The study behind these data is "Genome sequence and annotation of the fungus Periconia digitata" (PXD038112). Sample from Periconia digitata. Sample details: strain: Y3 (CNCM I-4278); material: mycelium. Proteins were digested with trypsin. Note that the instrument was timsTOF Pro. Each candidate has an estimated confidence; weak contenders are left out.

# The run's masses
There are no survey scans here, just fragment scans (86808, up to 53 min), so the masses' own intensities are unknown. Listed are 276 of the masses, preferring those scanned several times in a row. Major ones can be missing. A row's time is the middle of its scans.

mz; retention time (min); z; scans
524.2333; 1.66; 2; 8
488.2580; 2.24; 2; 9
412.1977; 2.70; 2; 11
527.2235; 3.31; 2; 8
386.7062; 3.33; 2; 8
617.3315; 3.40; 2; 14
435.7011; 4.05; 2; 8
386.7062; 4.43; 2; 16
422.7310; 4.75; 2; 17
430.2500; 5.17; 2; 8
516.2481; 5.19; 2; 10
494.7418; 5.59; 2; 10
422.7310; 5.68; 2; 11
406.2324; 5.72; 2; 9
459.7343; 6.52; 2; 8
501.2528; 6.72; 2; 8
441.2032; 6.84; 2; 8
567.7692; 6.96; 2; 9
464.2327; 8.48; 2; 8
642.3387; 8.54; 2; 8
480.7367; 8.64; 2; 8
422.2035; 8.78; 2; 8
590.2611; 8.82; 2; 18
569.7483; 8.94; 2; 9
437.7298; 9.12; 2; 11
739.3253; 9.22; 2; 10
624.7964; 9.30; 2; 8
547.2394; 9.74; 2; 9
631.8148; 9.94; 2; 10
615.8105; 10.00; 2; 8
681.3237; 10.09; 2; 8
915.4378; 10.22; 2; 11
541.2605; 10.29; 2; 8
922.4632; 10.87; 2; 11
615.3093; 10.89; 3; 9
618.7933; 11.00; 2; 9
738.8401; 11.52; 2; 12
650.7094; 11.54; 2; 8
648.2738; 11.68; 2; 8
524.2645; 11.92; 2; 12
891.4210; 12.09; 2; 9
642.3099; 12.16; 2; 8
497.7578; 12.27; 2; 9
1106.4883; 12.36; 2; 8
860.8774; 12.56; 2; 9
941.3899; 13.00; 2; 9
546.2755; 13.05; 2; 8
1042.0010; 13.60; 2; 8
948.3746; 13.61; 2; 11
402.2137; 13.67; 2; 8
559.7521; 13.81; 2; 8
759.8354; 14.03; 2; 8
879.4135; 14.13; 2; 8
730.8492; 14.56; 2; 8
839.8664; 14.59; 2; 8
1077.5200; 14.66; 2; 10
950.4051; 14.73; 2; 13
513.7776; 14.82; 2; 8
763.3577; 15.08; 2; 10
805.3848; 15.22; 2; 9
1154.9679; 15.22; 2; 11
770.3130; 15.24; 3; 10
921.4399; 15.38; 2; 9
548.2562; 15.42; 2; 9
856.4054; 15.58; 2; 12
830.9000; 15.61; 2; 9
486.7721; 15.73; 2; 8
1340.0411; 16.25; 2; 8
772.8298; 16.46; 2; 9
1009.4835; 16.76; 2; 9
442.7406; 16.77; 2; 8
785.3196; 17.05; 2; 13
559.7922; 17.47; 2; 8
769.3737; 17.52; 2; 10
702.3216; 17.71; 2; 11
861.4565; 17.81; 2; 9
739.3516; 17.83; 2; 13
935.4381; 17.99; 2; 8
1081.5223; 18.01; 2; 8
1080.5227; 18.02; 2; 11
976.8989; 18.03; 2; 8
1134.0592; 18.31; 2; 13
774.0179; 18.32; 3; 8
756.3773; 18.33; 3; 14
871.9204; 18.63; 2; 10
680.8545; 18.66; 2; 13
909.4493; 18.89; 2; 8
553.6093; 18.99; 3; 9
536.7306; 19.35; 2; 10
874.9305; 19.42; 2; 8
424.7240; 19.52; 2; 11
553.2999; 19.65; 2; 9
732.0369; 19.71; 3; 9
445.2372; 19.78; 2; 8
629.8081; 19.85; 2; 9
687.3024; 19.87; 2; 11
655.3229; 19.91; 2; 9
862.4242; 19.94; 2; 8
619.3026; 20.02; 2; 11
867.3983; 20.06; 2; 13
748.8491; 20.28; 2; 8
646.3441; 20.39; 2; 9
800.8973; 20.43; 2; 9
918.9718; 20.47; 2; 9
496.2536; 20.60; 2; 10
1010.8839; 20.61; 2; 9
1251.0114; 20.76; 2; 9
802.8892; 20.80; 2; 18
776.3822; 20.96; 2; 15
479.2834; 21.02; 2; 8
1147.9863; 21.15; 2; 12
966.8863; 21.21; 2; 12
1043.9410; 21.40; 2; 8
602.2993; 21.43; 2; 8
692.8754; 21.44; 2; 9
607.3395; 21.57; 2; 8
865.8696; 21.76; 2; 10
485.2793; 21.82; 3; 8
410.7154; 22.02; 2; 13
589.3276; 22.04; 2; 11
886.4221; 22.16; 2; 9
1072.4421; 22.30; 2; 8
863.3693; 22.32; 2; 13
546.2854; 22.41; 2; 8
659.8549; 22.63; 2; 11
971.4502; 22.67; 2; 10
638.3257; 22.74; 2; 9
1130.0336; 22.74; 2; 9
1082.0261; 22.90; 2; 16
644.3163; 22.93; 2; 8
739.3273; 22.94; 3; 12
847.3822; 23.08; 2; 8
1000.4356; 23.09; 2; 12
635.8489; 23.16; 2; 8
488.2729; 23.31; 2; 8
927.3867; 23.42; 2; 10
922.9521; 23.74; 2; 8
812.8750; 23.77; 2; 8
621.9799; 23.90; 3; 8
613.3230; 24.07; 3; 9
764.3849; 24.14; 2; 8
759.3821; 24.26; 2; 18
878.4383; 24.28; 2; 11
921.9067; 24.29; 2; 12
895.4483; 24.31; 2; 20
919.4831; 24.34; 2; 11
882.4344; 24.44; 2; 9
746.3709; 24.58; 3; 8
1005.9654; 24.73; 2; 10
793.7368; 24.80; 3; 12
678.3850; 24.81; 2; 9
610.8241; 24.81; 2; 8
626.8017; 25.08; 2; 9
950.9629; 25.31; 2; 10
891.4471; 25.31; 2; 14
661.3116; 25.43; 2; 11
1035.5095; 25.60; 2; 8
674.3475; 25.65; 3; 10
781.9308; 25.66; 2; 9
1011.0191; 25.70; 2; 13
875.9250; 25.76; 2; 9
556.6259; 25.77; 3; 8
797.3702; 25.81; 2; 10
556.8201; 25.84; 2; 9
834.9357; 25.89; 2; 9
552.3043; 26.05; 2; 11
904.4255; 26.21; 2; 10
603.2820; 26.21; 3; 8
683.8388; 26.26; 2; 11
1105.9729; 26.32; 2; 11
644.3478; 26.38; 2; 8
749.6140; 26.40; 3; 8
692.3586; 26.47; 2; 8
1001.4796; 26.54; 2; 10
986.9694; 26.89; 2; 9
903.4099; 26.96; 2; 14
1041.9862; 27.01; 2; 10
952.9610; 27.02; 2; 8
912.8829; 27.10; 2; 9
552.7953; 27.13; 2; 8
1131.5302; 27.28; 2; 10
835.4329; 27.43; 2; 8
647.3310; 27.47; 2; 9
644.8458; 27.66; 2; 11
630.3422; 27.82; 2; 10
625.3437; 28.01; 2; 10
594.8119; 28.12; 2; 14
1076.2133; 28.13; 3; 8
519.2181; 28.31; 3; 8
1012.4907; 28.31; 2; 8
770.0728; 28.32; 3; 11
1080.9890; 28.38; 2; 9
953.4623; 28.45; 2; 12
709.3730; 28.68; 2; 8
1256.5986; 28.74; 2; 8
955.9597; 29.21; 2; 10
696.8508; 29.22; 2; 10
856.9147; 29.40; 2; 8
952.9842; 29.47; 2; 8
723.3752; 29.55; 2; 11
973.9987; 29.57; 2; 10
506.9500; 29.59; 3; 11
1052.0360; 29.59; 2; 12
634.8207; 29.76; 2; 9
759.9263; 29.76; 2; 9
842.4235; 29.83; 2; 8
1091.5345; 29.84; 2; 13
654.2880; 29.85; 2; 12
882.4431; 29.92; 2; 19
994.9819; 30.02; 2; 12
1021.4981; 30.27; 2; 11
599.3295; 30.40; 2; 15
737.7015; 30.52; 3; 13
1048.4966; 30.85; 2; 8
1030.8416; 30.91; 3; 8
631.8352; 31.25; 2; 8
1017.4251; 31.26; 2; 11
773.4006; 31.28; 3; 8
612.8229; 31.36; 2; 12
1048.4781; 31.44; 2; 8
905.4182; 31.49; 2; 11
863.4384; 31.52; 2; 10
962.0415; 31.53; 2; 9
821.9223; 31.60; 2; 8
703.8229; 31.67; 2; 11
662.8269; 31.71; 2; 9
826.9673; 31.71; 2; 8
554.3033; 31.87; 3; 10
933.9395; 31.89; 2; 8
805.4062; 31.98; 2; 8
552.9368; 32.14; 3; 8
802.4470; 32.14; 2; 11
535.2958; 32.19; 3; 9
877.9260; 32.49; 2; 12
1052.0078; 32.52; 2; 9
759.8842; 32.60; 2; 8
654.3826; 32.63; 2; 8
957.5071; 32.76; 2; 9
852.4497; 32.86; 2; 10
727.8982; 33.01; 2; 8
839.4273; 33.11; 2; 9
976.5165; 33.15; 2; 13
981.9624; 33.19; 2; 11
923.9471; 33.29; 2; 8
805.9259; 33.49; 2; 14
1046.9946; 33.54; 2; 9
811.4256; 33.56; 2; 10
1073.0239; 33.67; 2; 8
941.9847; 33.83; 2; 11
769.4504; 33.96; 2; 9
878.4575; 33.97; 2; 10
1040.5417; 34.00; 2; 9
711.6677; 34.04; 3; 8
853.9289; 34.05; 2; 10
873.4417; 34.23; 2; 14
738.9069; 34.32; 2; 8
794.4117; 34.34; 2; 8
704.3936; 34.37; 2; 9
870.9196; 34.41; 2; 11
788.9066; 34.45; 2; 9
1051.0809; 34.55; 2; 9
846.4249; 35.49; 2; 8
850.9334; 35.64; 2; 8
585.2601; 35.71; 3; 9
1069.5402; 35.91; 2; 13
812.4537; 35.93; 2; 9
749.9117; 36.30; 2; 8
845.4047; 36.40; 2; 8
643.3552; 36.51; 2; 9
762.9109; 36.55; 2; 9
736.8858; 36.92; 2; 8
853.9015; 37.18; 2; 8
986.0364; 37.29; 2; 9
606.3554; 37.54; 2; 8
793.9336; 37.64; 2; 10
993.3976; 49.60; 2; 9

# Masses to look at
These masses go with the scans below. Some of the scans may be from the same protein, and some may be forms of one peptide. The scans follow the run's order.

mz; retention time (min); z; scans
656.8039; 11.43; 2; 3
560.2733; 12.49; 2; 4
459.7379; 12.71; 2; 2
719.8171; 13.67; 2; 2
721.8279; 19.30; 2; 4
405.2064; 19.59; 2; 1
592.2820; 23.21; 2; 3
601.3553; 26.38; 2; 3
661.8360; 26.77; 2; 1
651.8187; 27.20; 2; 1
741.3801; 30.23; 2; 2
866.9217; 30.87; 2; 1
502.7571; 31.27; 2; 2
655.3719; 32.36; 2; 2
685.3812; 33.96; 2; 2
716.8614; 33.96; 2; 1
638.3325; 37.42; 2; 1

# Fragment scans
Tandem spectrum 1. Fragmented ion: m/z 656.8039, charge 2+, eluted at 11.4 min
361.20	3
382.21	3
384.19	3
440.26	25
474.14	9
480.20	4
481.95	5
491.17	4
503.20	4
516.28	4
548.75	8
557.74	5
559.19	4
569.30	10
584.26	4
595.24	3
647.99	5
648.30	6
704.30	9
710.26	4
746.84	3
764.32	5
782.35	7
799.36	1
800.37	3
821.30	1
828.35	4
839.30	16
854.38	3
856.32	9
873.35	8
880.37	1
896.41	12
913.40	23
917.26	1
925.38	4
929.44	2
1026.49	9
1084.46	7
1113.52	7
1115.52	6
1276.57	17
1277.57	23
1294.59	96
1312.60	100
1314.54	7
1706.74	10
Best match: QASLNDDEPPAR
Chance of being right: 0.99
From: non-specific serine/threonine protein kinase (PDIGIT_LOCUS893, A0A9W4U1U8)
Peak labels:
361.20	3	unknown
382.21	3	b4-H2O
384.19	3	unknown
440.26	25	y4
474.14	9	unknown
480.20	4	unknown
481.95	5	unknown
491.17	4	unknown
503.20	4	unknown
516.28	4	unknown
548.75	8	y10-NH3^2
557.74	5	unknown
559.19	4	unknown
569.30	10	y5
584.26	4	unknown
595.24	3	unknown
647.99	5	unknown
648.30	6	parent-NH3^2
704.30	9	unknown
710.26	4	unknown
746.84	3	unknown
764.32	5	unknown
782.35	7	unknown
799.36	1	y7
800.37	3	unknown
821.30	1	unknown
828.35	4	unknown
839.30	16	unknown
854.38	3	unknown
856.32	9	b8-NH3
873.35	8	b8
880.37	1	unknown
896.41	12	unknown
913.40	23	y8
917.26	1	unknown
925.38	4	unknown
929.44	2	unknown
1026.49	9	y9
1084.46	7	unknown
1113.52	7	y10
1115.52	6	unknown
1276.57	17	unknown
1277.57	23	unknown
1294.59	96	unknown
1312.60	100	unknown
1314.54	7	unknown
1706.74	10	unknown

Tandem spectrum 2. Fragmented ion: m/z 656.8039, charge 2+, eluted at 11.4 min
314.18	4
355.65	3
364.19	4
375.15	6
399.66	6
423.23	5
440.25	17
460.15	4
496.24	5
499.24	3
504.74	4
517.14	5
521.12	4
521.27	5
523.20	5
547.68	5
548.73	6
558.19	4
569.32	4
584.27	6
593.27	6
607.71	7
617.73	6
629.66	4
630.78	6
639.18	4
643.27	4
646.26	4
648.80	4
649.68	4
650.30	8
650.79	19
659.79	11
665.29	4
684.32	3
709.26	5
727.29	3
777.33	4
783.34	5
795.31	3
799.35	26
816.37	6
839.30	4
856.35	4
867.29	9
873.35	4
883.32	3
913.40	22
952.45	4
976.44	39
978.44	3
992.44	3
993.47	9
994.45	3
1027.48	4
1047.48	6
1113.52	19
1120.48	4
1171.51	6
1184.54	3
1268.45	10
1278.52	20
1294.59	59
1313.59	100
The same precursor as scan 1 and at about the same time. Shared peaks include scan 1's b8, y4, y7, y8 and y10.
Best match: QASLNDDEPPAR
Chance of being right: 0.99
From: non-specific serine/threonine protein kinase (PDIGIT_LOCUS893, A0A9W4U1U8)
Peak labels:
314.18	4	unknown
355.65	3	unknown
364.19	4	unknown
375.15	6	unknown
399.66	6	unknown
423.23	5	y4-NH3
440.25	17	y4
460.15	4	unknown
496.24	5	b5-H2O
499.24	3	unknown
504.74	4	y9-H2O^2
517.14	5	unknown
521.12	4	unknown
521.27	5	unknown
523.20	5	unknown
547.68	5	unknown
548.73	6	y10-NH3^2
558.19	4	unknown
569.32	4	unknown
584.27	6	y11-NH3^2
593.27	6	unknown
607.71	7	unknown
617.73	6	unknown
629.66	4	unknown
630.78	6	unknown
639.18	4	unknown
643.27	4	unknown
646.26	4	unknown
648.80	4	unknown
649.68	4	unknown
650.30	8	unknown
650.79	19	unknown
659.79	11	unknown
665.29	4	unknown
684.32	3	y6
709.26	5	unknown
727.29	3	b7-NH3
777.33	4	unknown
783.34	5	unknown
795.31	3	unknown
799.35	26	y7
816.37	6	unknown
839.30	4	unknown
856.35	4	unknown
867.29	9	unknown
873.35	4	b8
883.32	3	unknown
913.40	22	y8
952.45	4	unknown
976.44	39	unknown
978.44	3	unknown
992.44	3	unknown
993.47	9	unknown
994.45	3	unknown
1027.48	4	unknown
1047.48	6	unknown
1113.52	19	y10
1120.48	4	b11-H2O
1171.51	6	unknown
1184.54	3	y11
1268.45	10	unknown
1278.52	20	unknown
1294.59	59	unknown
1313.59	100	unknown

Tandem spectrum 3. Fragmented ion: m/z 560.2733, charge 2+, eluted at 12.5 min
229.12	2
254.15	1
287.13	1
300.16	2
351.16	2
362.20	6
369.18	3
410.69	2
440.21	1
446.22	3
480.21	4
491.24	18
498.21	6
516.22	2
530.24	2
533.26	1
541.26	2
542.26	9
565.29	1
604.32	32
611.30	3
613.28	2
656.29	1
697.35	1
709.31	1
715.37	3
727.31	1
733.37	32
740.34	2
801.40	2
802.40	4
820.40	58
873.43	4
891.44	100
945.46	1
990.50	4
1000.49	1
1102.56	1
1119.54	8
Best match: EVASEIEGSAK
Chance of being right: 0.99
From: NAD(P)-binding protein (PDIGIT_LOCUS15416, A0A9W4UTS8)
Peak labels:
229.12	2	b2
254.15	1	unknown
287.13	1	unknown
300.16	2	b3
351.16	2	unknown
362.20	6	y4
369.18	3	b4-H2O
410.69	2	unknown
440.21	1	unknown
446.22	3	y9^2
480.21	4	unknown
491.24	18	y5
498.21	6	b5-H2O
516.22	2	b5
530.24	2	unknown
533.26	1	unknown
541.26	2	unknown
542.26	9	unknown
565.29	1	unknown
604.32	32	y6
611.30	3	b6-H2O
613.28	2	unknown
656.29	1	unknown
697.35	1	unknown
709.31	1	unknown
715.37	3	y7-H2O
727.31	1	unknown
733.37	32	y7
740.34	2	b7-H2O
801.40	2	unknown
802.40	4	y8-H2O
820.40	58	y8
873.43	4	y9-H2O
891.44	100	y9
945.46	1	unknown
990.50	4	y10
1000.49	1	unknown
1102.56	1	unknown
1119.54	8	parent

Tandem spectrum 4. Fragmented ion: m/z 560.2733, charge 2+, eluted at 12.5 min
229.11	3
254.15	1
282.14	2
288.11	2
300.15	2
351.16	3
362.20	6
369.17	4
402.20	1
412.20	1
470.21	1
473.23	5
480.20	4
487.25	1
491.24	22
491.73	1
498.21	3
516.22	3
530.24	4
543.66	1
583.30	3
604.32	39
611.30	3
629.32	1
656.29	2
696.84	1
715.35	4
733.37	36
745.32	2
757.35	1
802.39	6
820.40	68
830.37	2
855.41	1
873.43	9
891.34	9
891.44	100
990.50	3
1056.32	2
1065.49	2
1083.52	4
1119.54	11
The same precursor as scan 3 and at about the same time. The peaks in common include that scan's b5, y4, y5, y6, y7, y8, y9 and y10.
Best match: EVASEIEGSAK
Chance of being right: 0.99
From: NAD(P)-binding protein (PDIGIT_LOCUS15416, A0A9W4UTS8)
Peak labels:
229.11	3	unknown
254.15	1	unknown
282.14	2	b3-H2O
288.11	2	int. ASE
300.15	2	b3
351.16	3	unknown
362.20	6	y4
369.17	4	b4-H2O
402.20	1	unknown
412.20	1	unknown
470.21	1	unknown
473.23	5	y5-H2O
480.20	4	unknown
487.25	1	y10-NH3^2
491.24	22	y5
491.73	1	unknown
498.21	3	b5-H2O
516.22	3	b5
530.24	4	unknown
543.66	1	unknown
583.30	3	unknown
604.32	39	y6
611.30	3	b6-H2O
629.32	1	b6
656.29	2	unknown
696.84	1	unknown
715.35	4	y7-H2O
733.37	36	y7
745.32	2	unknown
757.35	1	unknown
802.39	6	y8-H2O
820.40	68	y8
830.37	2	unknown
855.41	1	unknown
873.43	9	y9-H2O
891.34	9	unknown
891.44	100	y9
990.50	3	y10
1056.32	2	unknown
1065.49	2	unknown
1083.52	4	unknown
1119.54	11	parent

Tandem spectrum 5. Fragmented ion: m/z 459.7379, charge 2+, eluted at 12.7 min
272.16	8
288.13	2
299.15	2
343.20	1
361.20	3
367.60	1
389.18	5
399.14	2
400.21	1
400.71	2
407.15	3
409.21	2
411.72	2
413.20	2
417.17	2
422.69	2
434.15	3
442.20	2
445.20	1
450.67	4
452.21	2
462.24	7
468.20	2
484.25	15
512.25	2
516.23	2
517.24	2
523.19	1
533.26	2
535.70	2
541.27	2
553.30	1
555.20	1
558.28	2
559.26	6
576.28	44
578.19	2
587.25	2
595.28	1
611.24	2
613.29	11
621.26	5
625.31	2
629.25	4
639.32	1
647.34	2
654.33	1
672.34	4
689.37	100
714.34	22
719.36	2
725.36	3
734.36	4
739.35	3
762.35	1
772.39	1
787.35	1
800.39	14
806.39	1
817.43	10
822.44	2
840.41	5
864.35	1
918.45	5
Best match: TQINTWR
Chance of being right: 0.90
From: non-specific serine/threonine protein kinase (PDIGIT_LOCUS893, A0A9W4U1U8)
Peak labels:
272.16	8	unknown
288.13	2	unknown
299.15	2	unknown
343.20	1	b3
361.20	3	y2
367.60	1	unknown
389.18	5	unknown
399.14	2	unknown
400.21	1	y6-H2O^2
400.71	2	unknown
407.15	3	unknown
409.21	2	y6^2
411.72	2	unknown
413.20	2	unknown
417.17	2	unknown
422.69	2	unknown
434.15	3	unknown
442.20	2	unknown
445.20	1	unknown
450.67	4	unknown
452.21	2	unknown
462.24	7	y3
468.20	2	unknown
484.25	15	unknown
512.25	2	unknown
516.23	2	unknown
517.24	2	unknown
523.19	1	unknown
533.26	2	unknown
535.70	2	unknown
541.27	2	unknown
553.30	1	unknown
555.20	1	unknown
558.28	2	y4-H2O
559.26	6	y4-NH3
576.28	44	y4
578.19	2	unknown
587.25	2	unknown
595.28	1	unknown
611.24	2	unknown
613.29	11	unknown
621.26	5	unknown
625.31	2	unknown
629.25	4	unknown
639.32	1	unknown
647.34	2	unknown
654.33	1	unknown
672.34	4	y5-NH3
689.37	100	y5
714.34	22	unknown
719.36	2	unknown
725.36	3	unknown
734.36	4	unknown
739.35	3	unknown
762.35	1	unknown
772.39	1	unknown
787.35	1	unknown
800.39	14	y6-NH3
806.39	1	unknown
817.43	10	y6
822.44	2	unknown
840.41	5	unknown
864.35	1	unknown
918.45	5	unknown

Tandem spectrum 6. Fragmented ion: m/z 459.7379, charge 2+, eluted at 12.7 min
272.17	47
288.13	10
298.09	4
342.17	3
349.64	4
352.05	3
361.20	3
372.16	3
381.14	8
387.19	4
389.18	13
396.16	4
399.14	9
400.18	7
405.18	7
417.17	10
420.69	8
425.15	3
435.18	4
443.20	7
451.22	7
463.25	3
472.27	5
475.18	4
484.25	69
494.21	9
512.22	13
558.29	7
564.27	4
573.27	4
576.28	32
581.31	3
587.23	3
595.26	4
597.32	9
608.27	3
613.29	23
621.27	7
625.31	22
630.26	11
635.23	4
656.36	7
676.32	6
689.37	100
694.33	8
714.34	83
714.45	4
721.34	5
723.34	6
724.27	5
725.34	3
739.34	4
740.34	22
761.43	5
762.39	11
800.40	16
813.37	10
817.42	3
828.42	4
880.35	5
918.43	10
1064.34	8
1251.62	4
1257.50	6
The same precursor as scan 5 and at about the same time. Shared peaks include that scan's y2, y4, y5 and y6.
Best match: TQINTWR
Chance of being right: 0.50
From: non-specific serine/threonine protein kinase (PDIGIT_LOCUS893, A0A9W4U1U8), if the peptide is right
Peak labels:
272.17	47	unknown
288.13	10	unknown
298.09	4	unknown
342.17	3	unknown
349.64	4	unknown
352.05	3	unknown
361.20	3	y2
372.16	3	unknown
381.14	8	unknown
387.19	4	unknown
389.18	13	unknown
396.16	4	unknown
399.14	9	unknown
400.18	7	unknown
405.18	7	unknown
417.17	10	unknown
420.69	8	unknown
425.15	3	unknown
435.18	4	unknown
443.20	7	unknown
451.22	7	parent-NH3^2
463.25	3	unknown
472.27	5	unknown
475.18	4	unknown
484.25	69	unknown
494.21	9	unknown
512.22	13	unknown
558.29	7	b5
564.27	4	unknown
573.27	4	unknown
576.28	32	y4
581.31	3	unknown
587.23	3	unknown
595.26	4	unknown
597.32	9	unknown
608.27	3	unknown
613.29	23	unknown
621.27	7	unknown
625.31	22	unknown
630.26	11	unknown
635.23	4	unknown
656.36	7	unknown
676.32	6	unknown
689.37	100	y5
694.33	8	unknown
714.34	83	unknown
714.45	4	unknown
721.34	5	unknown
723.34	6	unknown
724.27	5	unknown
725.34	3	unknown
739.34	4	unknown
740.34	22	unknown
761.43	5	unknown
762.39	11	unknown
800.40	16	y6-NH3
813.37	10	unknown
817.42	3	y6
828.42	4	unknown
880.35	5	unknown
918.43	10	unknown
1064.34	8	unknown
1251.62	4	unknown
1257.50	6	unknown

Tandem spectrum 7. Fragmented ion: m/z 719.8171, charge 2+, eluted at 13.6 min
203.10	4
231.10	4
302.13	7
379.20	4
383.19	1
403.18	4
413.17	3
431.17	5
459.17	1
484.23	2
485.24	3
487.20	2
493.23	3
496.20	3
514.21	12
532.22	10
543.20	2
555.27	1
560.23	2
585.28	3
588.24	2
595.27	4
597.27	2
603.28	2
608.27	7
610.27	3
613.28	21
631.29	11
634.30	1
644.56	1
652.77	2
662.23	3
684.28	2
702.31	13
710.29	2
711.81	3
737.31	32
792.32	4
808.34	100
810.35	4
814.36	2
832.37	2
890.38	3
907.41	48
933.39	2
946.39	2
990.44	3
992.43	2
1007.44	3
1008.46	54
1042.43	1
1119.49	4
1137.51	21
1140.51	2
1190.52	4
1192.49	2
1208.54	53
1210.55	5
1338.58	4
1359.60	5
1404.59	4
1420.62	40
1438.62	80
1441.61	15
Best match: TEAETVAEDNMTK
Chance of being right: 0.99
From: OPA3-like protein (PDIGIT_LOCUS4514, A0A9W4U8V5)
Peak labels:
203.10	4	a2
231.10	4	b2
302.13	7	b3
379.20	4	y3
383.19	1	unknown
403.18	4	a4
413.17	3	b4-H2O
431.17	5	b4
459.17	1	unknown
484.23	2	unknown
485.24	3	unknown
487.20	2	unknown
493.23	3	y4
496.20	3	unknown
514.21	12	b5-H2O
532.22	10	b5
543.20	2	unknown
555.27	1	unknown
560.23	2	unknown
585.28	3	unknown
588.24	2	unknown
595.27	4	unknown
597.27	2	unknown
603.28	2	unknown
608.27	7	y5
610.27	3	unknown
613.28	21	b6-H2O
631.29	11	b6
634.30	1	unknown
644.56	1	unknown
652.77	2	unknown
662.23	3	unknown
684.28	2	unknown
702.31	13	unknown
710.29	2	unknown
711.81	3	unknown
737.31	32	y6
792.32	4	unknown
808.34	100	y7
810.35	4	unknown
814.36	2	unknown
832.37	2	unknown
890.38	3	y8-NH3
907.41	48	y8
933.39	2	unknown
946.39	2	b9
990.44	3	y9-H2O
992.43	2	unknown
1007.44	3	unknown
1008.46	54	y9
1042.43	1	b10-H2O
1119.49	4	y10-H2O
1137.51	21	y10
1140.51	2	unknown
1190.52	4	y11-H2O
1192.49	2	unknown
1208.54	53	y11
1210.55	5	unknown
1338.58	4	unknown
1359.60	5	unknown
1404.59	4	unknown
1420.62	40	unknown
1438.62	80	parent
1441.61	15	unknown

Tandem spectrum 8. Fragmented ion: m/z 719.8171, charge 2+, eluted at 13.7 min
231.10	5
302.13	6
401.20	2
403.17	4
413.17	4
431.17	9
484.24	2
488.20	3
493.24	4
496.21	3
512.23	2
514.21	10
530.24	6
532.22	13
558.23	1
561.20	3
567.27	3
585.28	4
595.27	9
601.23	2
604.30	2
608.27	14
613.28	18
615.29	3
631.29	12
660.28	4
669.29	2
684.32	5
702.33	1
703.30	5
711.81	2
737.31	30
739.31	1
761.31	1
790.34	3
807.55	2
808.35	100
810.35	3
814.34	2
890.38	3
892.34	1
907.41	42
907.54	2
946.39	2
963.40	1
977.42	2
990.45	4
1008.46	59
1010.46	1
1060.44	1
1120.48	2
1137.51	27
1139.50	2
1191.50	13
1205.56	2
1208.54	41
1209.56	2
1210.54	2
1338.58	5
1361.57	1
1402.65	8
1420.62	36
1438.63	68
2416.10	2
The same precursor as scan 7 and at about the same time. Shared peaks include that scan's y4, y5, y6, y7, y8, y9, y10 and y11.
Best match: TEAETVAEDNMTK
Chance of being right: 0.99
From: OPA3-like protein (PDIGIT_LOCUS4514, A0A9W4U8V5)
Peak labels:
231.10	5	b2
302.13	6	b3
401.20	2	int. AETV
403.17	4	unknown
413.17	4	b4-H2O
431.17	9	b4
484.24	2	unknown
488.20	3	unknown
493.24	4	y4
496.21	3	y9-NH3^2
512.23	2	unknown
514.21	10	b5-H2O
530.24	6	unknown
532.22	13	b5
558.23	1	unknown
561.20	3	unknown
567.27	3	unknown
585.28	4	unknown
595.27	9	unknown
601.23	2	unknown
604.30	2	unknown
608.27	14	y5
613.28	18	b6-H2O
615.29	3	unknown
631.29	12	b6
660.28	4	y12-H2O^2
669.29	2	y12^2
684.32	5	b7-H2O
702.33	1	b7
703.30	5	unknown
711.81	2	unknown
737.31	30	y6
739.31	1	unknown
761.31	1	unknown
790.34	3	y7-H2O
807.55	2	unknown
808.35	100	y7
810.35	3	unknown
814.34	2	unknown
890.38	3	y8-NH3
892.34	1	unknown
907.41	42	y8
907.54	2	unknown
946.39	2	b9
963.40	1	unknown
977.42	2	unknown
990.45	4	y9-H2O
1008.46	59	y9
1010.46	1	unknown
1060.44	1	b10
1120.48	2	y10-NH3
1137.51	27	y10
1139.50	2	unknown
1191.50	13	y11-NH3
1205.56	2	unknown
1208.54	41	y11
1209.56	2	unknown
1210.54	2	unknown
1338.58	5	unknown
1361.57	1	unknown
1402.65	8	unknown
1420.62	36	unknown
1438.63	68	parent
2416.10	2	unknown

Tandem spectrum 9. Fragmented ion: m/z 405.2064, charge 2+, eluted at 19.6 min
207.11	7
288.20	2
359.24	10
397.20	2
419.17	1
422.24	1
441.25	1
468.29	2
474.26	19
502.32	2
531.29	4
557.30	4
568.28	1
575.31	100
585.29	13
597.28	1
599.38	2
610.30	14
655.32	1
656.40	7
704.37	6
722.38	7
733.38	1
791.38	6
Best match: SFTDALR
Chance of being right: 0.99
From: NAD(P)-binding protein (PDIGIT_LOCUS15416, A0A9W4UTS8)
Peak labels:
207.11	7	a2
288.20	2	unknown
359.24	10	y3
397.20	2	unknown
419.17	1	unknown
422.24	1	unknown
441.25	1	unknown
468.29	2	unknown
474.26	19	y4
502.32	2	unknown
531.29	4	unknown
557.30	4	y5-H2O
568.28	1	unknown
575.31	100	y5
585.29	13	unknown
597.28	1	unknown
599.38	2	unknown
610.30	14	unknown
655.32	1	unknown
656.40	7	unknown
704.37	6	y6-H2O
722.38	7	y6
733.38	1	unknown
791.38	6	unknown

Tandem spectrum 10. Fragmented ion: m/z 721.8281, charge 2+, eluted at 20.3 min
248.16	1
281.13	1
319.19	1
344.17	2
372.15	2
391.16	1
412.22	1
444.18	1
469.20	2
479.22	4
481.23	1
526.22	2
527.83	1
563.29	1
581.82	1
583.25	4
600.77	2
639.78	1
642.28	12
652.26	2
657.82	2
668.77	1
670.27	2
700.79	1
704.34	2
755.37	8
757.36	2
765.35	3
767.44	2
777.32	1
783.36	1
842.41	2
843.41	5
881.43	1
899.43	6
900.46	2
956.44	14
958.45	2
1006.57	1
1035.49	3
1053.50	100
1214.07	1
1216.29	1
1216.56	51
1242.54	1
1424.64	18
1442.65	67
Best match: EPYPGGSIYC(+57.02)ATK
Chance of being right: 0.99
From: NAD(P)-binding protein (PDIGIT_LOCUS15416, A0A9W4UTS8)
Peak labels:
248.16	1	y2
281.13	1	unknown
319.19	1	y3
344.17	2	unknown
372.15	2	b3-H2O
391.16	1	unknown
412.22	1	int. PGGSI
444.18	1	unknown
469.20	2	b4-H2O
479.22	4	y4
481.23	1	unknown
526.22	2	b5-H2O
527.83	1	unknown
563.29	1	unknown
581.82	1	unknown
583.25	4	b6-H2O
600.77	2	unknown
639.78	1	unknown
642.28	12	y5
652.26	2	unknown
657.82	2	unknown
668.77	1	unknown
670.27	2	b7-H2O
700.79	1	unknown
704.34	2	unknown
755.37	8	y6
757.36	2	unknown
765.35	3	unknown
767.44	2	unknown
777.32	1	unknown
783.36	1	b8-H2O
842.41	2	y7
843.41	5	unknown
881.43	1	unknown
899.43	6	y8
900.46	2	unknown
956.44	14	y9
958.45	2	unknown
1006.57	1	unknown
1035.49	3	y10-H2O
1053.50	100	y10
1214.07	1	unknown
1216.29	1	unknown
1216.56	51	y11
1242.54	1	unknown
1424.64	18	unknown
1442.65	67	parent

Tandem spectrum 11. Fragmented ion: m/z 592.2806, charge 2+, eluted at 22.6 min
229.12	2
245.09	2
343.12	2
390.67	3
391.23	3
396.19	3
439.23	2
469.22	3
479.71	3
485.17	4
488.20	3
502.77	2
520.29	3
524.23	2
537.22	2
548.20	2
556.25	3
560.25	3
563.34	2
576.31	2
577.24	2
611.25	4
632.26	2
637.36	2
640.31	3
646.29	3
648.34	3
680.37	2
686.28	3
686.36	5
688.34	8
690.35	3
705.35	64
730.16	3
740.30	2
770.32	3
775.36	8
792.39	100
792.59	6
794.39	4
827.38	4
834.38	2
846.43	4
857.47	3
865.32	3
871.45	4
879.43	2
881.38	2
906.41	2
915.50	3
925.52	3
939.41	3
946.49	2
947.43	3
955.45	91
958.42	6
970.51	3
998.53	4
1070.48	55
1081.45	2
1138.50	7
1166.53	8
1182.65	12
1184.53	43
Best match: LDYSGQELMK
Chance of being right: 0.99
From: Aminoglycoside phosphotransferase domain-containing protein (PDIGIT_LOCUS2519, A0A9W4XQZ3)
Peak labels:
229.12	2	b2
245.09	2	unknown
343.12	2	unknown
390.67	3	unknown
391.23	3	y3
396.19	3	unknown
439.23	2	unknown
469.22	3	y8-H2O^2
479.71	3	unknown
485.17	4	unknown
488.20	3	unknown
502.77	2	unknown
520.29	3	y4
524.23	2	unknown
537.22	2	unknown
548.20	2	unknown
556.25	3	unknown
560.25	3	unknown
563.34	2	unknown
576.31	2	unknown
577.24	2	unknown
611.25	4	unknown
632.26	2	unknown
637.36	2	unknown
640.31	3	unknown
646.29	3	b6-H2O
648.34	3	y5
680.37	2	unknown
686.28	3	unknown
686.36	5	unknown
688.34	8	y6-NH3
690.35	3	unknown
705.35	64	y6
730.16	3	unknown
740.30	2	unknown
770.32	3	unknown
775.36	8	y7-NH3
792.39	100	y7
792.59	6	unknown
794.39	4	unknown
827.38	4	unknown
834.38	2	unknown
846.43	4	unknown
857.47	3	unknown
865.32	3	unknown
871.45	4	unknown
879.43	2	unknown
881.38	2	unknown
906.41	2	b8
915.50	3	unknown
925.52	3	unknown
939.41	3	unknown
946.49	2	unknown
947.43	3	unknown
955.45	91	y8
958.42	6	unknown
970.51	3	unknown
998.53	4	unknown
1070.48	55	y9
1081.45	2	unknown
1138.50	7	unknown
1166.53	8	unknown
1182.65	12	unknown
1184.53	43	unknown

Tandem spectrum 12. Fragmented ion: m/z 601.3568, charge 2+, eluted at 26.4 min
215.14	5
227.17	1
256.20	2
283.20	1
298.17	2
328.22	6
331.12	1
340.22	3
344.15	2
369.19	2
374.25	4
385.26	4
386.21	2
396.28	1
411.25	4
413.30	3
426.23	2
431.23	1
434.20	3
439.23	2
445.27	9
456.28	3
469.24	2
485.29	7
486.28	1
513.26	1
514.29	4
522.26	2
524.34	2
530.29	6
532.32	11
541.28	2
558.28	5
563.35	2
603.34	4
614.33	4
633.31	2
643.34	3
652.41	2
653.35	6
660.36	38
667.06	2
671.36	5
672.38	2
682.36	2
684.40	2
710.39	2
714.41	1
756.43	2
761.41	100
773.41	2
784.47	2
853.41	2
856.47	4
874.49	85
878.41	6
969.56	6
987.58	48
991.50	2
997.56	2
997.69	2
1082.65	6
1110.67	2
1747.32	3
Best match: TILITGASAGIGK
Chance of being right: 0.99
From: NAD(P)-binding protein (PDIGIT_LOCUS15416, A0A9W4UTS8)
Peak labels:
215.14	5	b2
227.17	1	int. IL
256.20	2	unknown
283.20	1	unknown
298.17	2	unknown
328.22	6	b3
331.12	1	unknown
340.22	3	unknown
344.15	2	unknown
369.19	2	unknown
374.25	4	unknown
385.26	4	unknown
386.21	2	unknown
396.28	1	unknown
411.25	4	unknown
413.30	3	unknown
426.23	2	unknown
431.23	1	unknown
434.20	3	unknown
439.23	2	unknown
445.27	9	y5
456.28	3	unknown
469.24	2	unknown
485.29	7	y11-H2O^2
486.28	1	unknown
513.26	1	unknown
514.29	4	y6-H2O
522.26	2	unknown
524.34	2	b5-H2O
530.29	6	unknown
532.32	11	unknown
541.28	2	unknown
558.28	5	unknown
563.35	2	unknown
603.34	4	y7
614.33	4	unknown
633.31	2	unknown
643.34	3	y8-NH3
652.41	2	unknown
653.35	6	unknown
660.36	38	y8
667.06	2	unknown
671.36	5	unknown
672.38	2	unknown
682.36	2	unknown
684.40	2	unknown
710.39	2	unknown
714.41	1	unknown
756.43	2	unknown
761.41	100	y9
773.41	2	unknown
784.47	2	unknown
853.41	2	unknown
856.47	4	y10-H2O
874.49	85	y10
878.41	6	unknown
969.56	6	y11-H2O
987.58	48	y11
991.50	2	unknown
997.56	2	unknown
997.69	2	unknown
1082.65	6	y12-H2O
1110.67	2	unknown
1747.32	3	unknown

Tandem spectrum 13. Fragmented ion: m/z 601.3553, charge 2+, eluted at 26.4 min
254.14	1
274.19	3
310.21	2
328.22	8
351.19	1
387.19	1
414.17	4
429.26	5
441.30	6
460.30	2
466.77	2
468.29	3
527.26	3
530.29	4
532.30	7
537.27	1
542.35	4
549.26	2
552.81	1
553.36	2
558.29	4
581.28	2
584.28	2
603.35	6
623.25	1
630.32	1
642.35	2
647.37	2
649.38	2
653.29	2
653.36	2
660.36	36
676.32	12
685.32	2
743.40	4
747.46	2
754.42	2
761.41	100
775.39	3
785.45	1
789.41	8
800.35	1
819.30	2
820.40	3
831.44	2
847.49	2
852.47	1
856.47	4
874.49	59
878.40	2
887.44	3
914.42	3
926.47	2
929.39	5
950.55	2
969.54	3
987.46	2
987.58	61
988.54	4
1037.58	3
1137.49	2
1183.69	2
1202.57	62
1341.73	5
Same precursor as scan 12 and at about the same time. Recurring here: that scan's b3, y7, y8, y9, y10 and y11.
Best match: TILITGASAGIGK
Chance of being right: 0.99
From: NAD(P)-binding protein (PDIGIT_LOCUS15416, A0A9W4UTS8)
Peak labels:
254.14	1	unknown
274.19	3	unknown
310.21	2	b3-H2O
328.22	8	b3
351.19	1	unknown
387.19	1	unknown
414.17	4	unknown
429.26	5	unknown
441.30	6	b4
460.30	2	unknown
466.77	2	unknown
468.29	3	unknown
527.26	3	unknown
530.29	4	unknown
532.30	7	y6
537.27	1	unknown
542.35	4	b5
549.26	2	unknown
552.81	1	unknown
553.36	2	unknown
558.29	4	unknown
581.28	2	unknown
584.28	2	unknown
603.35	6	y7
623.25	1	unknown
630.32	1	unknown
642.35	2	y8-H2O
647.37	2	unknown
649.38	2	unknown
653.29	2	unknown
653.36	2	unknown
660.36	36	y8
676.32	12	unknown
685.32	2	unknown
743.40	4	y9-H2O
747.46	2	unknown
754.42	2	unknown
761.41	100	y9
775.39	3	unknown
785.45	1	unknown
789.41	8	unknown
800.35	1	unknown
819.30	2	unknown
820.40	3	unknown
831.44	2	unknown
847.49	2	unknown
852.47	1	unknown
856.47	4	unknown
874.49	59	y10
878.40	2	unknown
887.44	3	unknown
914.42	3	unknown
926.47	2	unknown
929.39	5	unknown
950.55	2	unknown
969.54	3	unknown
987.46	2	unknown
987.58	61	y11
988.54	4	unknown
1037.58	3	b12-H2O
1137.49	2	unknown
1183.69	2	unknown
1202.57	62	unknown
1341.73	5	unknown

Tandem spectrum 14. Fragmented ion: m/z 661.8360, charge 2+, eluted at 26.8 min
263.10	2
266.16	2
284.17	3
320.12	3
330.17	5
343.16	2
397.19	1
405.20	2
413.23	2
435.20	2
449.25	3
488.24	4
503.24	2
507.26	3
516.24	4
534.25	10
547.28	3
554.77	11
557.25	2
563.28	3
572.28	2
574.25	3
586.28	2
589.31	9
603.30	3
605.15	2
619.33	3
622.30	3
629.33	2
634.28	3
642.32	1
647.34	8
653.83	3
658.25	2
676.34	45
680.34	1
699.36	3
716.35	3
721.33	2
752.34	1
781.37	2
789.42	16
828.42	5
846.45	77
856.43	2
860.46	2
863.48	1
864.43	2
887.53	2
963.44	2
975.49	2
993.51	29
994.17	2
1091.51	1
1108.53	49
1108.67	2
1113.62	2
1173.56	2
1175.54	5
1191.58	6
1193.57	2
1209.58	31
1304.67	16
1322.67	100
Best match: LTDFGLSTGFHK
Chance of being right: 0.99
From: non-specific serine/threonine protein kinase (PDIGIT_LOCUS893, A0A9W4U1U8)
Peak labels:
263.10	2	int. DF
266.16	2	unknown
284.17	3	y2
320.12	3	unknown
330.17	5	b3
343.16	2	unknown
397.19	1	unknown
405.20	2	unknown
413.23	2	y3-H2O
435.20	2	unknown
449.25	3	unknown
488.24	4	y9-H2O^2
503.24	2	unknown
507.26	3	unknown
516.24	4	b5-H2O
534.25	10	b5
547.28	3	unknown
554.77	11	y10^2
557.25	2	unknown
563.28	3	unknown
572.28	2	y5-NH3
574.25	3	unknown
586.28	2	unknown
589.31	9	y5
603.30	3	unknown
605.15	2	unknown
619.33	3	unknown
622.30	3	unknown
629.33	2	b6-H2O
634.28	3	unknown
642.32	1	unknown
647.34	8	b6
653.83	3	unknown
658.25	2	unknown
676.34	45	y6
680.34	1	unknown
699.36	3	unknown
716.35	3	b7-H2O
721.33	2	unknown
752.34	1	unknown
781.37	2	unknown
789.42	16	y7
828.42	5	y8-H2O
846.45	77	y8
856.43	2	unknown
860.46	2	unknown
863.48	1	unknown
864.43	2	unknown
887.53	2	unknown
963.44	2	unknown
975.49	2	y9-H2O
993.51	29	y9
994.17	2	unknown
1091.51	1	y10-NH3
1108.53	49	y10
1108.67	2	unknown
1113.62	2	unknown
1173.56	2	unknown
1175.54	5	unknown
1191.58	6	y11-H2O
1193.57	2	unknown
1209.58	31	y11
1304.67	16	unknown
1322.67	100	parent

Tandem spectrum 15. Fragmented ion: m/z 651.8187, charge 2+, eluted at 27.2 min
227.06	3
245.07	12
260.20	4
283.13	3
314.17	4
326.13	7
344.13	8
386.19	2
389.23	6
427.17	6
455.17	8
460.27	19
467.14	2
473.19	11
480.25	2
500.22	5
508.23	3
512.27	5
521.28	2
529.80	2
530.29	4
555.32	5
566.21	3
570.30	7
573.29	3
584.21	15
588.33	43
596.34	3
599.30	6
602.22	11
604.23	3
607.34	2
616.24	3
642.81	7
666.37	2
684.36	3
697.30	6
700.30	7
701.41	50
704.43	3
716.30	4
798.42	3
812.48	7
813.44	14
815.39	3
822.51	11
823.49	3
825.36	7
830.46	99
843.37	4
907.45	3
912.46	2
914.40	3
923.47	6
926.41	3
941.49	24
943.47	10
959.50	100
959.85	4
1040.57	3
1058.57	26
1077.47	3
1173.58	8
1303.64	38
Best match: EDVEELQAELK
Chance of being right: 0.99
From: OPA3-like protein (PDIGIT_LOCUS4514, A0A9W4U8V5)
Peak labels:
227.06	3	b2-H2O
245.07	12	b2
260.20	4	y2
283.13	3	unknown
314.17	4	int. AEL
326.13	7	b3-H2O
344.13	8	unknown
386.19	2	unknown
389.23	6	y3
427.17	6	unknown
455.17	8	b4-H2O
460.27	19	y4
467.14	2	unknown
473.19	11	b4
480.25	2	y8^2
500.22	5	unknown
508.23	3	unknown
512.27	5	unknown
521.28	2	unknown
529.80	2	unknown
530.29	4	unknown
555.32	5	unknown
566.21	3	unknown
570.30	7	unknown
573.29	3	unknown
584.21	15	b5-H2O
588.33	43	y5
596.34	3	unknown
599.30	6	unknown
602.22	11	b5
604.23	3	unknown
607.34	2	unknown
616.24	3	unknown
642.81	7	parent-H2O^2
666.37	2	unknown
684.36	3	unknown
697.30	6	b6-H2O
700.30	7	unknown
701.41	50	y6
704.43	3	unknown
716.30	4	unknown
798.42	3	unknown
812.48	7	unknown
813.44	14	y7-NH3
815.39	3	unknown
822.51	11	unknown
823.49	3	unknown
825.36	7	b7-H2O
830.46	99	y7
843.37	4	b7
907.45	3	unknown
912.46	2	unknown
914.40	3	b8
923.47	6	unknown
926.41	3	unknown
941.49	24	y8-H2O
943.47	10	unknown
959.50	100	y8
959.85	4	unknown
1040.57	3	y9-H2O
1058.57	26	y9
1077.47	3	unknown
1173.58	8	y10
1303.64	38	unknown

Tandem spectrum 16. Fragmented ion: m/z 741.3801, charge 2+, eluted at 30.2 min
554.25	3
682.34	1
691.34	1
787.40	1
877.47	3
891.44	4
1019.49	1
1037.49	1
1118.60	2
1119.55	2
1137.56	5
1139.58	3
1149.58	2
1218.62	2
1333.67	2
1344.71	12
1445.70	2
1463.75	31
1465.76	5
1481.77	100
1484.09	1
Best match: HPESTSGGLLGLWK
Chance of being right: 0.60
From: OPA3-like protein (PDIGIT_LOCUS4514, A0A9W4U8V5), if the peptide is right
Peak labels:
554.25	3	unknown
682.34	1	unknown
691.34	1	unknown
787.40	1	unknown
877.47	3	unknown
891.44	4	unknown
1019.49	1	unknown
1037.49	1	unknown
1118.60	2	y11
1119.55	2	unknown
1137.56	5	unknown
1139.58	3	unknown
1149.58	2	b12
1218.62	2	unknown
1333.67	2	unknown
1344.71	12	y13
1445.70	2	unknown
1463.75	31	unknown
1465.76	5	unknown
1481.77	100	parent
1484.09	1	unknown

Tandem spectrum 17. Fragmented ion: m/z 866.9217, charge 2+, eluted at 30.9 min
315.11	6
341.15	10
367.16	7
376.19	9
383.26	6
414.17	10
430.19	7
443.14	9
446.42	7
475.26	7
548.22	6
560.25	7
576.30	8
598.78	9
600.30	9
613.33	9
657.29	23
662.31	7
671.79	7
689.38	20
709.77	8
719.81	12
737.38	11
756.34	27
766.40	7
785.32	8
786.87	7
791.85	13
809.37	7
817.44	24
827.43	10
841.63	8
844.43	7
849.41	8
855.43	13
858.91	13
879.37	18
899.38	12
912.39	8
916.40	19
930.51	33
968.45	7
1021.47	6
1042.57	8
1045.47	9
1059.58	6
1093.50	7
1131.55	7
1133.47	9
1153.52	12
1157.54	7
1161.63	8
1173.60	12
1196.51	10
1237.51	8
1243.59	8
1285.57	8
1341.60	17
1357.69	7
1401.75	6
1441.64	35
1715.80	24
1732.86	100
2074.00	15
Best match: NSMNLDQIQLTVSNR
Chance of being right: 0.90
From: non-specific serine/threonine protein kinase (PDIGIT_LOCUS893, A0A9W4U1U8)
Peak labels:
315.11	6	b3-H2O
341.15	10	unknown
367.16	7	unknown
376.19	9	y3
383.26	6	unknown
414.17	10	unknown
430.19	7	unknown
443.14	9	unknown
446.42	7	unknown
475.26	7	y4
548.22	6	unknown
560.25	7	b5
576.30	8	y5
598.78	9	unknown
600.30	9	unknown
613.33	9	unknown
657.29	23	unknown
662.31	7	unknown
671.79	7	unknown
689.38	20	y6
709.77	8	unknown
719.81	12	unknown
737.38	11	unknown
756.34	27	unknown
766.40	7	y13^2
785.32	8	b7-H2O
786.87	7	unknown
791.85	13	unknown
809.37	7	unknown
817.44	24	y7
827.43	10	unknown
841.63	8	unknown
844.43	7	unknown
849.41	8	unknown
855.43	13	unknown
858.91	13	unknown
879.37	18	unknown
899.38	12	b8-NH3
912.39	8	unknown
916.40	19	unknown
930.51	33	unknown
968.45	7	unknown
1021.47	6	unknown
1042.57	8	unknown
1045.47	9	unknown
1059.58	6	unknown
1093.50	7	unknown
1131.55	7	unknown
1133.47	9	unknown
1153.52	12	unknown
1157.54	7	b10
1161.63	8	unknown
1173.60	12	y10
1196.51	10	unknown
1237.51	8	unknown
1243.59	8	unknown
1285.57	8	unknown
1341.60	17	unknown
1357.69	7	unknown
1401.75	6	unknown
1441.64	35	unknown
1715.80	24	unknown
1732.86	100	unknown
2074.00	15	unknown

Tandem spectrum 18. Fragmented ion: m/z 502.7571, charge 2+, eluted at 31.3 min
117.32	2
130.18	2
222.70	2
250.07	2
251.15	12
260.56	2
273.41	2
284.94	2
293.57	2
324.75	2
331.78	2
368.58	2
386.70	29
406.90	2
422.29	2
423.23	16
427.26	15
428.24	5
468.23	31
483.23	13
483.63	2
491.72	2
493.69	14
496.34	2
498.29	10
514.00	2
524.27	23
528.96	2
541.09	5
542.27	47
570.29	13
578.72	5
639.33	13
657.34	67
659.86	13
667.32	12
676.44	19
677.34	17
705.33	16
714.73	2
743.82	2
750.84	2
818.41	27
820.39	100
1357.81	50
Best match: no peptide assigned

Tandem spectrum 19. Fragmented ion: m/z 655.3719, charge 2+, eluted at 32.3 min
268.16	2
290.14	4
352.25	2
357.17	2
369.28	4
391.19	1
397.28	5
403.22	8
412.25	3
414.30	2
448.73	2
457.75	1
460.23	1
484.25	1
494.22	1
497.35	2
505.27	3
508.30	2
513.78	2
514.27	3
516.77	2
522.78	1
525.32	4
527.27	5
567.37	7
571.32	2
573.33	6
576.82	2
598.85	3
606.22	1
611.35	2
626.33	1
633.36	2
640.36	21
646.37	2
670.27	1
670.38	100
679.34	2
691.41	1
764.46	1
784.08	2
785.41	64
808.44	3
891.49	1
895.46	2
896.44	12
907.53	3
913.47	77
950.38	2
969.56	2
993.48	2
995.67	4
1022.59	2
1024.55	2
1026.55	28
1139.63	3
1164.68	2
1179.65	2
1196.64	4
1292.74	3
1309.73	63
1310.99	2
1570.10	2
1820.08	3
Best match: LGLLQDPAVIDR
Chance of being right: 0.99
From: OPA3-like protein (PDIGIT_LOCUS4514, A0A9W4U8V5)
Peak labels:
268.16	2	int. PAV
290.14	4	y2
352.25	2	unknown
357.17	2	int. LQD
369.28	4	a4
391.19	1	unknown
397.28	5	b4
403.22	8	y3
412.25	3	int. GLLQ
414.30	2	unknown
448.73	2	y8-NH3^2
457.75	1	unknown
460.23	1	unknown
484.25	1	unknown
494.22	1	unknown
497.35	2	unknown
505.27	3	y9-NH3^2
508.30	2	unknown
513.78	2	y9^2
514.27	3	unknown
516.77	2	unknown
522.78	1	unknown
525.32	4	unknown
527.27	5	unknown
567.37	7	unknown
571.32	2	unknown
573.33	6	y5
576.82	2	unknown
598.85	3	unknown
606.22	1	unknown
611.35	2	unknown
626.33	1	unknown
633.36	2	unknown
640.36	21	b6
646.37	2	parent-H2O^2
670.27	1	unknown
670.38	100	y6
679.34	2	unknown
691.41	1	unknown
764.46	1	unknown
784.08	2	unknown
785.41	64	y7
808.44	3	b8
891.49	1	unknown
895.46	2	y8-H2O
896.44	12	y8-NH3
907.53	3	b9
913.47	77	y8
950.38	2	unknown
969.56	2	unknown
993.48	2	unknown
995.67	4	unknown
1022.59	2	unknown
1024.55	2	unknown
1026.55	28	y9
1139.63	3	y10
1164.68	2	unknown
1179.65	2	unknown
1196.64	4	y11
1292.74	3	unknown
1309.73	63	parent
1310.99	2	unknown
1570.10	2	unknown
1820.08	3	unknown

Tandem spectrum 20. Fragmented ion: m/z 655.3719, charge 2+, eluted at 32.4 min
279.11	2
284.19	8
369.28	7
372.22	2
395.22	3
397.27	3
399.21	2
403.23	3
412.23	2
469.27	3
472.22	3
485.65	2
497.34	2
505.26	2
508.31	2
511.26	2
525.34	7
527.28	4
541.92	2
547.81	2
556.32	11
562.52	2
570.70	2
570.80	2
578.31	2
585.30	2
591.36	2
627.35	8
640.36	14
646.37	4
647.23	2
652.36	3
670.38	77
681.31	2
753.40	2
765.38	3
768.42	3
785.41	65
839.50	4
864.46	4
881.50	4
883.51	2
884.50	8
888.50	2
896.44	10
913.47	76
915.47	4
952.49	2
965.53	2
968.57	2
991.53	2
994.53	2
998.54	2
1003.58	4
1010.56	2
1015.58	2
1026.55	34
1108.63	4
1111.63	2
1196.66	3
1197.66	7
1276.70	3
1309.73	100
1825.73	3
The same precursor as scan 19 and at about the same time. Recurring here: scan 19's b4, b6, y3, y6, y7, y8, y9 and y11.
Best match: LGLLQDPAVIDR
Chance of being right: 0.99
From: OPA3-like protein (PDIGIT_LOCUS4514, A0A9W4U8V5)
Peak labels:
279.11	2	unknown
284.19	8	b3
369.28	7	a4
372.22	2	unknown
395.22	3	unknown
397.27	3	b4
399.21	2	unknown
403.23	3	y3
412.23	2	unknown
469.27	3	unknown
472.22	3	unknown
485.65	2	unknown
497.34	2	a5
505.26	2	y9-NH3^2
508.31	2	b5-NH3
511.26	2	unknown
525.34	7	b5
527.28	4	unknown
541.92	2	unknown
547.81	2	unknown
556.32	11	unknown
562.52	2	unknown
570.70	2	unknown
570.80	2	unknown
578.31	2	unknown
585.30	2	unknown
591.36	2	unknown
627.35	8	unknown
640.36	14	b6
646.37	4	parent-H2O^2
647.23	2	unknown
652.36	3	y6-H2O
670.38	77	y6
681.31	2	unknown
753.40	2	unknown
765.38	3	unknown
768.42	3	unknown
785.41	65	y7
839.50	4	unknown
864.46	4	unknown
881.50	4	unknown
883.51	2	unknown
884.50	8	unknown
888.50	2	unknown
896.44	10	y8-NH3
913.47	76	y8
915.47	4	unknown
952.49	2	unknown
965.53	2	unknown
968.57	2	unknown
991.53	2	unknown
994.53	2	unknown
998.54	2	unknown
1003.58	4	b10-NH3
1010.56	2	unknown
1015.58	2	unknown
1026.55	34	y9
1108.63	4	unknown
1111.63	2	unknown
1196.66	3	y11
1197.66	7	unknown
1276.70	3	unknown
1309.73	100	parent
1825.73	3	unknown

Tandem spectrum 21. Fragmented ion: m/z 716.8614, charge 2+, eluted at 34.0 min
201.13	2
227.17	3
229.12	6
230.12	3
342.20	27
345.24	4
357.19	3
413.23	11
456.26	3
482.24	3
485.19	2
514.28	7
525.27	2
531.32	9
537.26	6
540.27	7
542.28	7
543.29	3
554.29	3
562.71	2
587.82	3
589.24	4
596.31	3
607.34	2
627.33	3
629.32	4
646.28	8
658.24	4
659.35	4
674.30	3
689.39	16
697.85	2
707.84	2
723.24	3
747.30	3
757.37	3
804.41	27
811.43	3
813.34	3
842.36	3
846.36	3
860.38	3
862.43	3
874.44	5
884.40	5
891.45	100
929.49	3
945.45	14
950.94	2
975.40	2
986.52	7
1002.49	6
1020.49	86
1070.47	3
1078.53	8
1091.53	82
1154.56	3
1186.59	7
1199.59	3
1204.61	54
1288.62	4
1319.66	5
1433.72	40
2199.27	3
Best match: DILAESDSAWVVK
Chance of being right: 0.99
From: non-specific serine/threonine protein kinase (PDIGIT_LOCUS893, A0A9W4U1U8)
Peak labels:
201.13	2	unknown
227.17	3	unknown
229.12	6	unknown
230.12	3	unknown
342.20	27	b3
345.24	4	y3
357.19	3	int. AWV
413.23	11	b4
456.26	3	int. AWVV
482.24	3	unknown
485.19	2	unknown
514.28	7	a5
525.27	2	unknown
531.32	9	y4
537.26	6	y10-H2O^2
540.27	7	unknown
542.28	7	b5
543.29	3	unknown
554.29	3	unknown
562.71	2	unknown
587.82	3	unknown
589.24	4	unknown
596.31	3	unknown
607.34	2	unknown
627.33	3	unknown
629.32	4	unknown
646.28	8	unknown
658.24	4	unknown
659.35	4	y12^2
674.30	3	unknown
689.39	16	y6
697.85	2	unknown
707.84	2	unknown
723.24	3	unknown
747.30	3	unknown
757.37	3	unknown
804.41	27	y7
811.43	3	unknown
813.34	3	b8-H2O
842.36	3	unknown
846.36	3	unknown
860.38	3	unknown
862.43	3	unknown
874.44	5	y8-NH3
884.40	5	b9-H2O
891.45	100	y8
929.49	3	unknown
945.45	14	unknown
950.94	2	unknown
975.40	2	unknown
986.52	7	unknown
1002.49	6	y9-H2O
1020.49	86	y9
1070.47	3	b10-H2O
1078.53	8	unknown
1091.53	82	y10
1154.56	3	unknown
1186.59	7	y11-H2O
1199.59	3	unknown
1204.61	54	y11
1288.62	4	unknown
1319.66	5	unknown
1433.72	40	unknown
2199.27	3	unknown

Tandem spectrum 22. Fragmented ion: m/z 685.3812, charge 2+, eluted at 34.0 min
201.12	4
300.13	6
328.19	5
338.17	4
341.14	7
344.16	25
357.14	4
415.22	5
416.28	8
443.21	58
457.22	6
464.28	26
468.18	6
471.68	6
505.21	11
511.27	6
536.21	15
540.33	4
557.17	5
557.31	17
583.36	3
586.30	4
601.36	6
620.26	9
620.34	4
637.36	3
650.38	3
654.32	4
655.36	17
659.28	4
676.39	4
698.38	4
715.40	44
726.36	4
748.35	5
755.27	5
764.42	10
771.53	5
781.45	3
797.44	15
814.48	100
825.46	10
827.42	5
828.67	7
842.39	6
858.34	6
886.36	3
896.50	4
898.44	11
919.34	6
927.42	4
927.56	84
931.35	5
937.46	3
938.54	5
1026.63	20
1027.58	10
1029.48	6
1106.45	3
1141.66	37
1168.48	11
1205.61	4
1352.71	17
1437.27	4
Best match: DIDVLVNNAGLVK
Chance of being right: 0.99
From: NAD(P)-binding protein (PDIGIT_LOCUS15416, A0A9W4UTS8)
Peak labels:
201.12	4	unknown
300.13	6	int. NNA
328.19	5	int. IDV
338.17	4	unknown
341.14	7	unknown
344.16	25	unknown
357.14	4	unknown
415.22	5	a4
416.28	8	y4
443.21	58	b4
457.22	6	unknown
464.28	26	y9^2
468.18	6	unknown
471.68	6	unknown
505.21	11	unknown
511.27	6	unknown
536.21	15	unknown
540.33	4	unknown
557.17	5	unknown
557.31	17	unknown
583.36	3	unknown
586.30	4	unknown
601.36	6	y6
620.26	9	unknown
620.34	4	unknown
637.36	3	b6-H2O
650.38	3	unknown
654.32	4	unknown
655.36	17	b6
659.28	4	unknown
676.39	4	parent-H2O^2
698.38	4	y7-NH3
715.40	44	y7
726.36	4	unknown
748.35	5	unknown
755.27	5	unknown
764.42	10	unknown
771.53	5	unknown
781.45	3	unknown
797.44	15	y8-NH3
814.48	100	y8
825.46	10	unknown
827.42	5	unknown
828.67	7	unknown
842.39	6	unknown
858.34	6	unknown
886.36	3	unknown
896.50	4	unknown
898.44	11	unknown
919.34	6	unknown
927.42	4	unknown
927.56	84	y9
931.35	5	unknown
937.46	3	b9-NH3
938.54	5	unknown
1026.63	20	y10
1027.58	10	unknown
1029.48	6	unknown
1106.45	3	unknown
1141.66	37	y11
1168.48	11	unknown
1205.61	4	unknown
1352.71	17	unknown
1437.27	4	unknown

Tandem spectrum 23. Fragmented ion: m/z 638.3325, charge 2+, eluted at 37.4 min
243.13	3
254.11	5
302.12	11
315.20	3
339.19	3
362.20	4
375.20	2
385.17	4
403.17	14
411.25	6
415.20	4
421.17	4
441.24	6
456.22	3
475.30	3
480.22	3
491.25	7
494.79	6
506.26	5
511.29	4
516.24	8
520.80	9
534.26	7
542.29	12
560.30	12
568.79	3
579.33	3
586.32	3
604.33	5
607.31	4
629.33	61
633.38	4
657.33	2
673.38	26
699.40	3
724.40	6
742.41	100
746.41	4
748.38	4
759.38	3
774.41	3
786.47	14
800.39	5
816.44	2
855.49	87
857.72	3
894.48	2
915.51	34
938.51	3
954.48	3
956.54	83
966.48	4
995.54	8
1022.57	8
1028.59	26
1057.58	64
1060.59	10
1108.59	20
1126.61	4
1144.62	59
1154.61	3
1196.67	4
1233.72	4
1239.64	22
Best match: MSTTLISTFFK
Chance of being right: 0.99
From: non-specific serine/threonine protein kinase (PDIGIT_LOCUS893, A0A9W4U1U8)
Peak labels:
243.13	3	unknown
254.11	5	unknown
302.12	11	b3-H2O
315.20	3	unknown
339.19	3	unknown
362.20	4	unknown
375.20	2	unknown
385.17	4	unknown
403.17	14	b4-H2O
411.25	6	unknown
415.20	4	unknown
421.17	4	b4
441.24	6	y3
456.22	3	unknown
475.30	3	unknown
480.22	3	unknown
491.25	7	unknown
494.79	6	unknown
506.26	5	a5
511.29	4	unknown
516.24	8	b5-H2O
520.80	9	unknown
534.26	7	b5
542.29	12	y4
560.30	12	unknown
568.79	3	unknown
579.33	3	unknown
586.32	3	unknown
604.33	5	unknown
607.31	4	unknown
629.33	61	y5
633.38	4	unknown
657.33	2	unknown
673.38	26	unknown
699.40	3	unknown
724.40	6	y6-H2O
742.41	100	y6
746.41	4	unknown
748.38	4	unknown
759.38	3	unknown
774.41	3	unknown
786.47	14	unknown
800.39	5	unknown
816.44	2	unknown
855.49	87	y7
857.72	3	unknown
894.48	2	unknown
915.51	34	unknown
938.51	3	y8-H2O
954.48	3	unknown
956.54	83	y8
966.48	4	unknown
995.54	8	unknown
1022.57	8	unknown
1028.59	26	unknown
1057.58	64	y9
1060.59	10	unknown
1108.59	20	unknown
1126.61	4	y10-H2O
1144.62	59	y10
1154.61	3	unknown
1196.67	4	unknown
1233.72	4	unknown
1239.64	22	unknown

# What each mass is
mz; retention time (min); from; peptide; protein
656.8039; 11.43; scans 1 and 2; QASLNDDEPPAR; non-specific serine/threonine protein kinase (A0A9W4U1U8)
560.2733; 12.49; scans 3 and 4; EVASEIEGSAK; NAD(P)-binding protein (A0A9W4UTS8)
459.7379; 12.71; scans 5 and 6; TQINTWR; non-specific serine/threonine protein kinase (A0A9W4U1U8)
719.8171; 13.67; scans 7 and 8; TEAETVAEDNMTK; OPA3-like protein (A0A9W4U8V5)
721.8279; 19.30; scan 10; EPYPGGSIYC(+57.02)ATK; NAD(P)-binding protein (A0A9W4UTS8)
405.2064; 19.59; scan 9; SFTDALR; NAD(P)-binding protein (A0A9W4UTS8)
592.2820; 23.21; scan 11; LDYSGQELMK; Aminoglycoside phosphotransferase domain-containing protein (A0A9W4XQZ3)
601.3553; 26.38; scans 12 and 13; TILITGASAGIGK; NAD(P)-binding protein (A0A9W4UTS8)
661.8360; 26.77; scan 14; LTDFGLSTGFHK; non-specific serine/threonine protein kinase (A0A9W4U1U8)
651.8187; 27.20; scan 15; EDVEELQAELK; OPA3-like protein (A0A9W4U8V5)
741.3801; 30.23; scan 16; HPESTSGGLLGLWK (uncertain); OPA3-like protein (A0A9W4U8V5), if the peptide is right
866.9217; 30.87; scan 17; NSMNLDQIQLTVSNR; non-specific serine/threonine protein kinase (A0A9W4U1U8)
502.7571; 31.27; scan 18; unassigned; -
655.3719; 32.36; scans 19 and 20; LGLLQDPAVIDR; OPA3-like protein (A0A9W4U8V5)
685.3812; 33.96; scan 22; DIDVLVNNAGLVK; NAD(P)-binding protein (A0A9W4UTS8)
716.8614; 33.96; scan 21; DILAESDSAWVVK; non-specific serine/threonine protein kinase (A0A9W4U1U8)
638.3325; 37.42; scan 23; MSTTLISTFFK; non-specific serine/threonine protein kinase (A0A9W4U1U8)

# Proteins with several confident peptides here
- Scans 1, 2, 5, 14, 17, 21 and 23: 6 peptides of non-specific serine/threonine protein kinase (PDIGIT_LOCUS893, A0A9W4U1U8). These scans cover residues 167-178, 193-203, 310-322, 399-410 and 434-455 of its 642 residues. Scan 6 may belong here too.
- Scans 3, 4, 9, 10, 12, 13 and 22: 5 peptides of NAD(P)-binding protein (PDIGIT_LOCUS15416, A0A9W4UTS8). These scans cover residues 61-73, 101-111, 141-153, 209-221 and 226-232 of its 318 residues.
- Scans 7, 8, 15, 19 and 20: 3 peptides of OPA3-like protein (PDIGIT_LOCUS4514, A0A9W4U8V5). These scans cover residues 53-64, 87-99 and 166-176 of its 248 residues. Scan 16 may belong here too.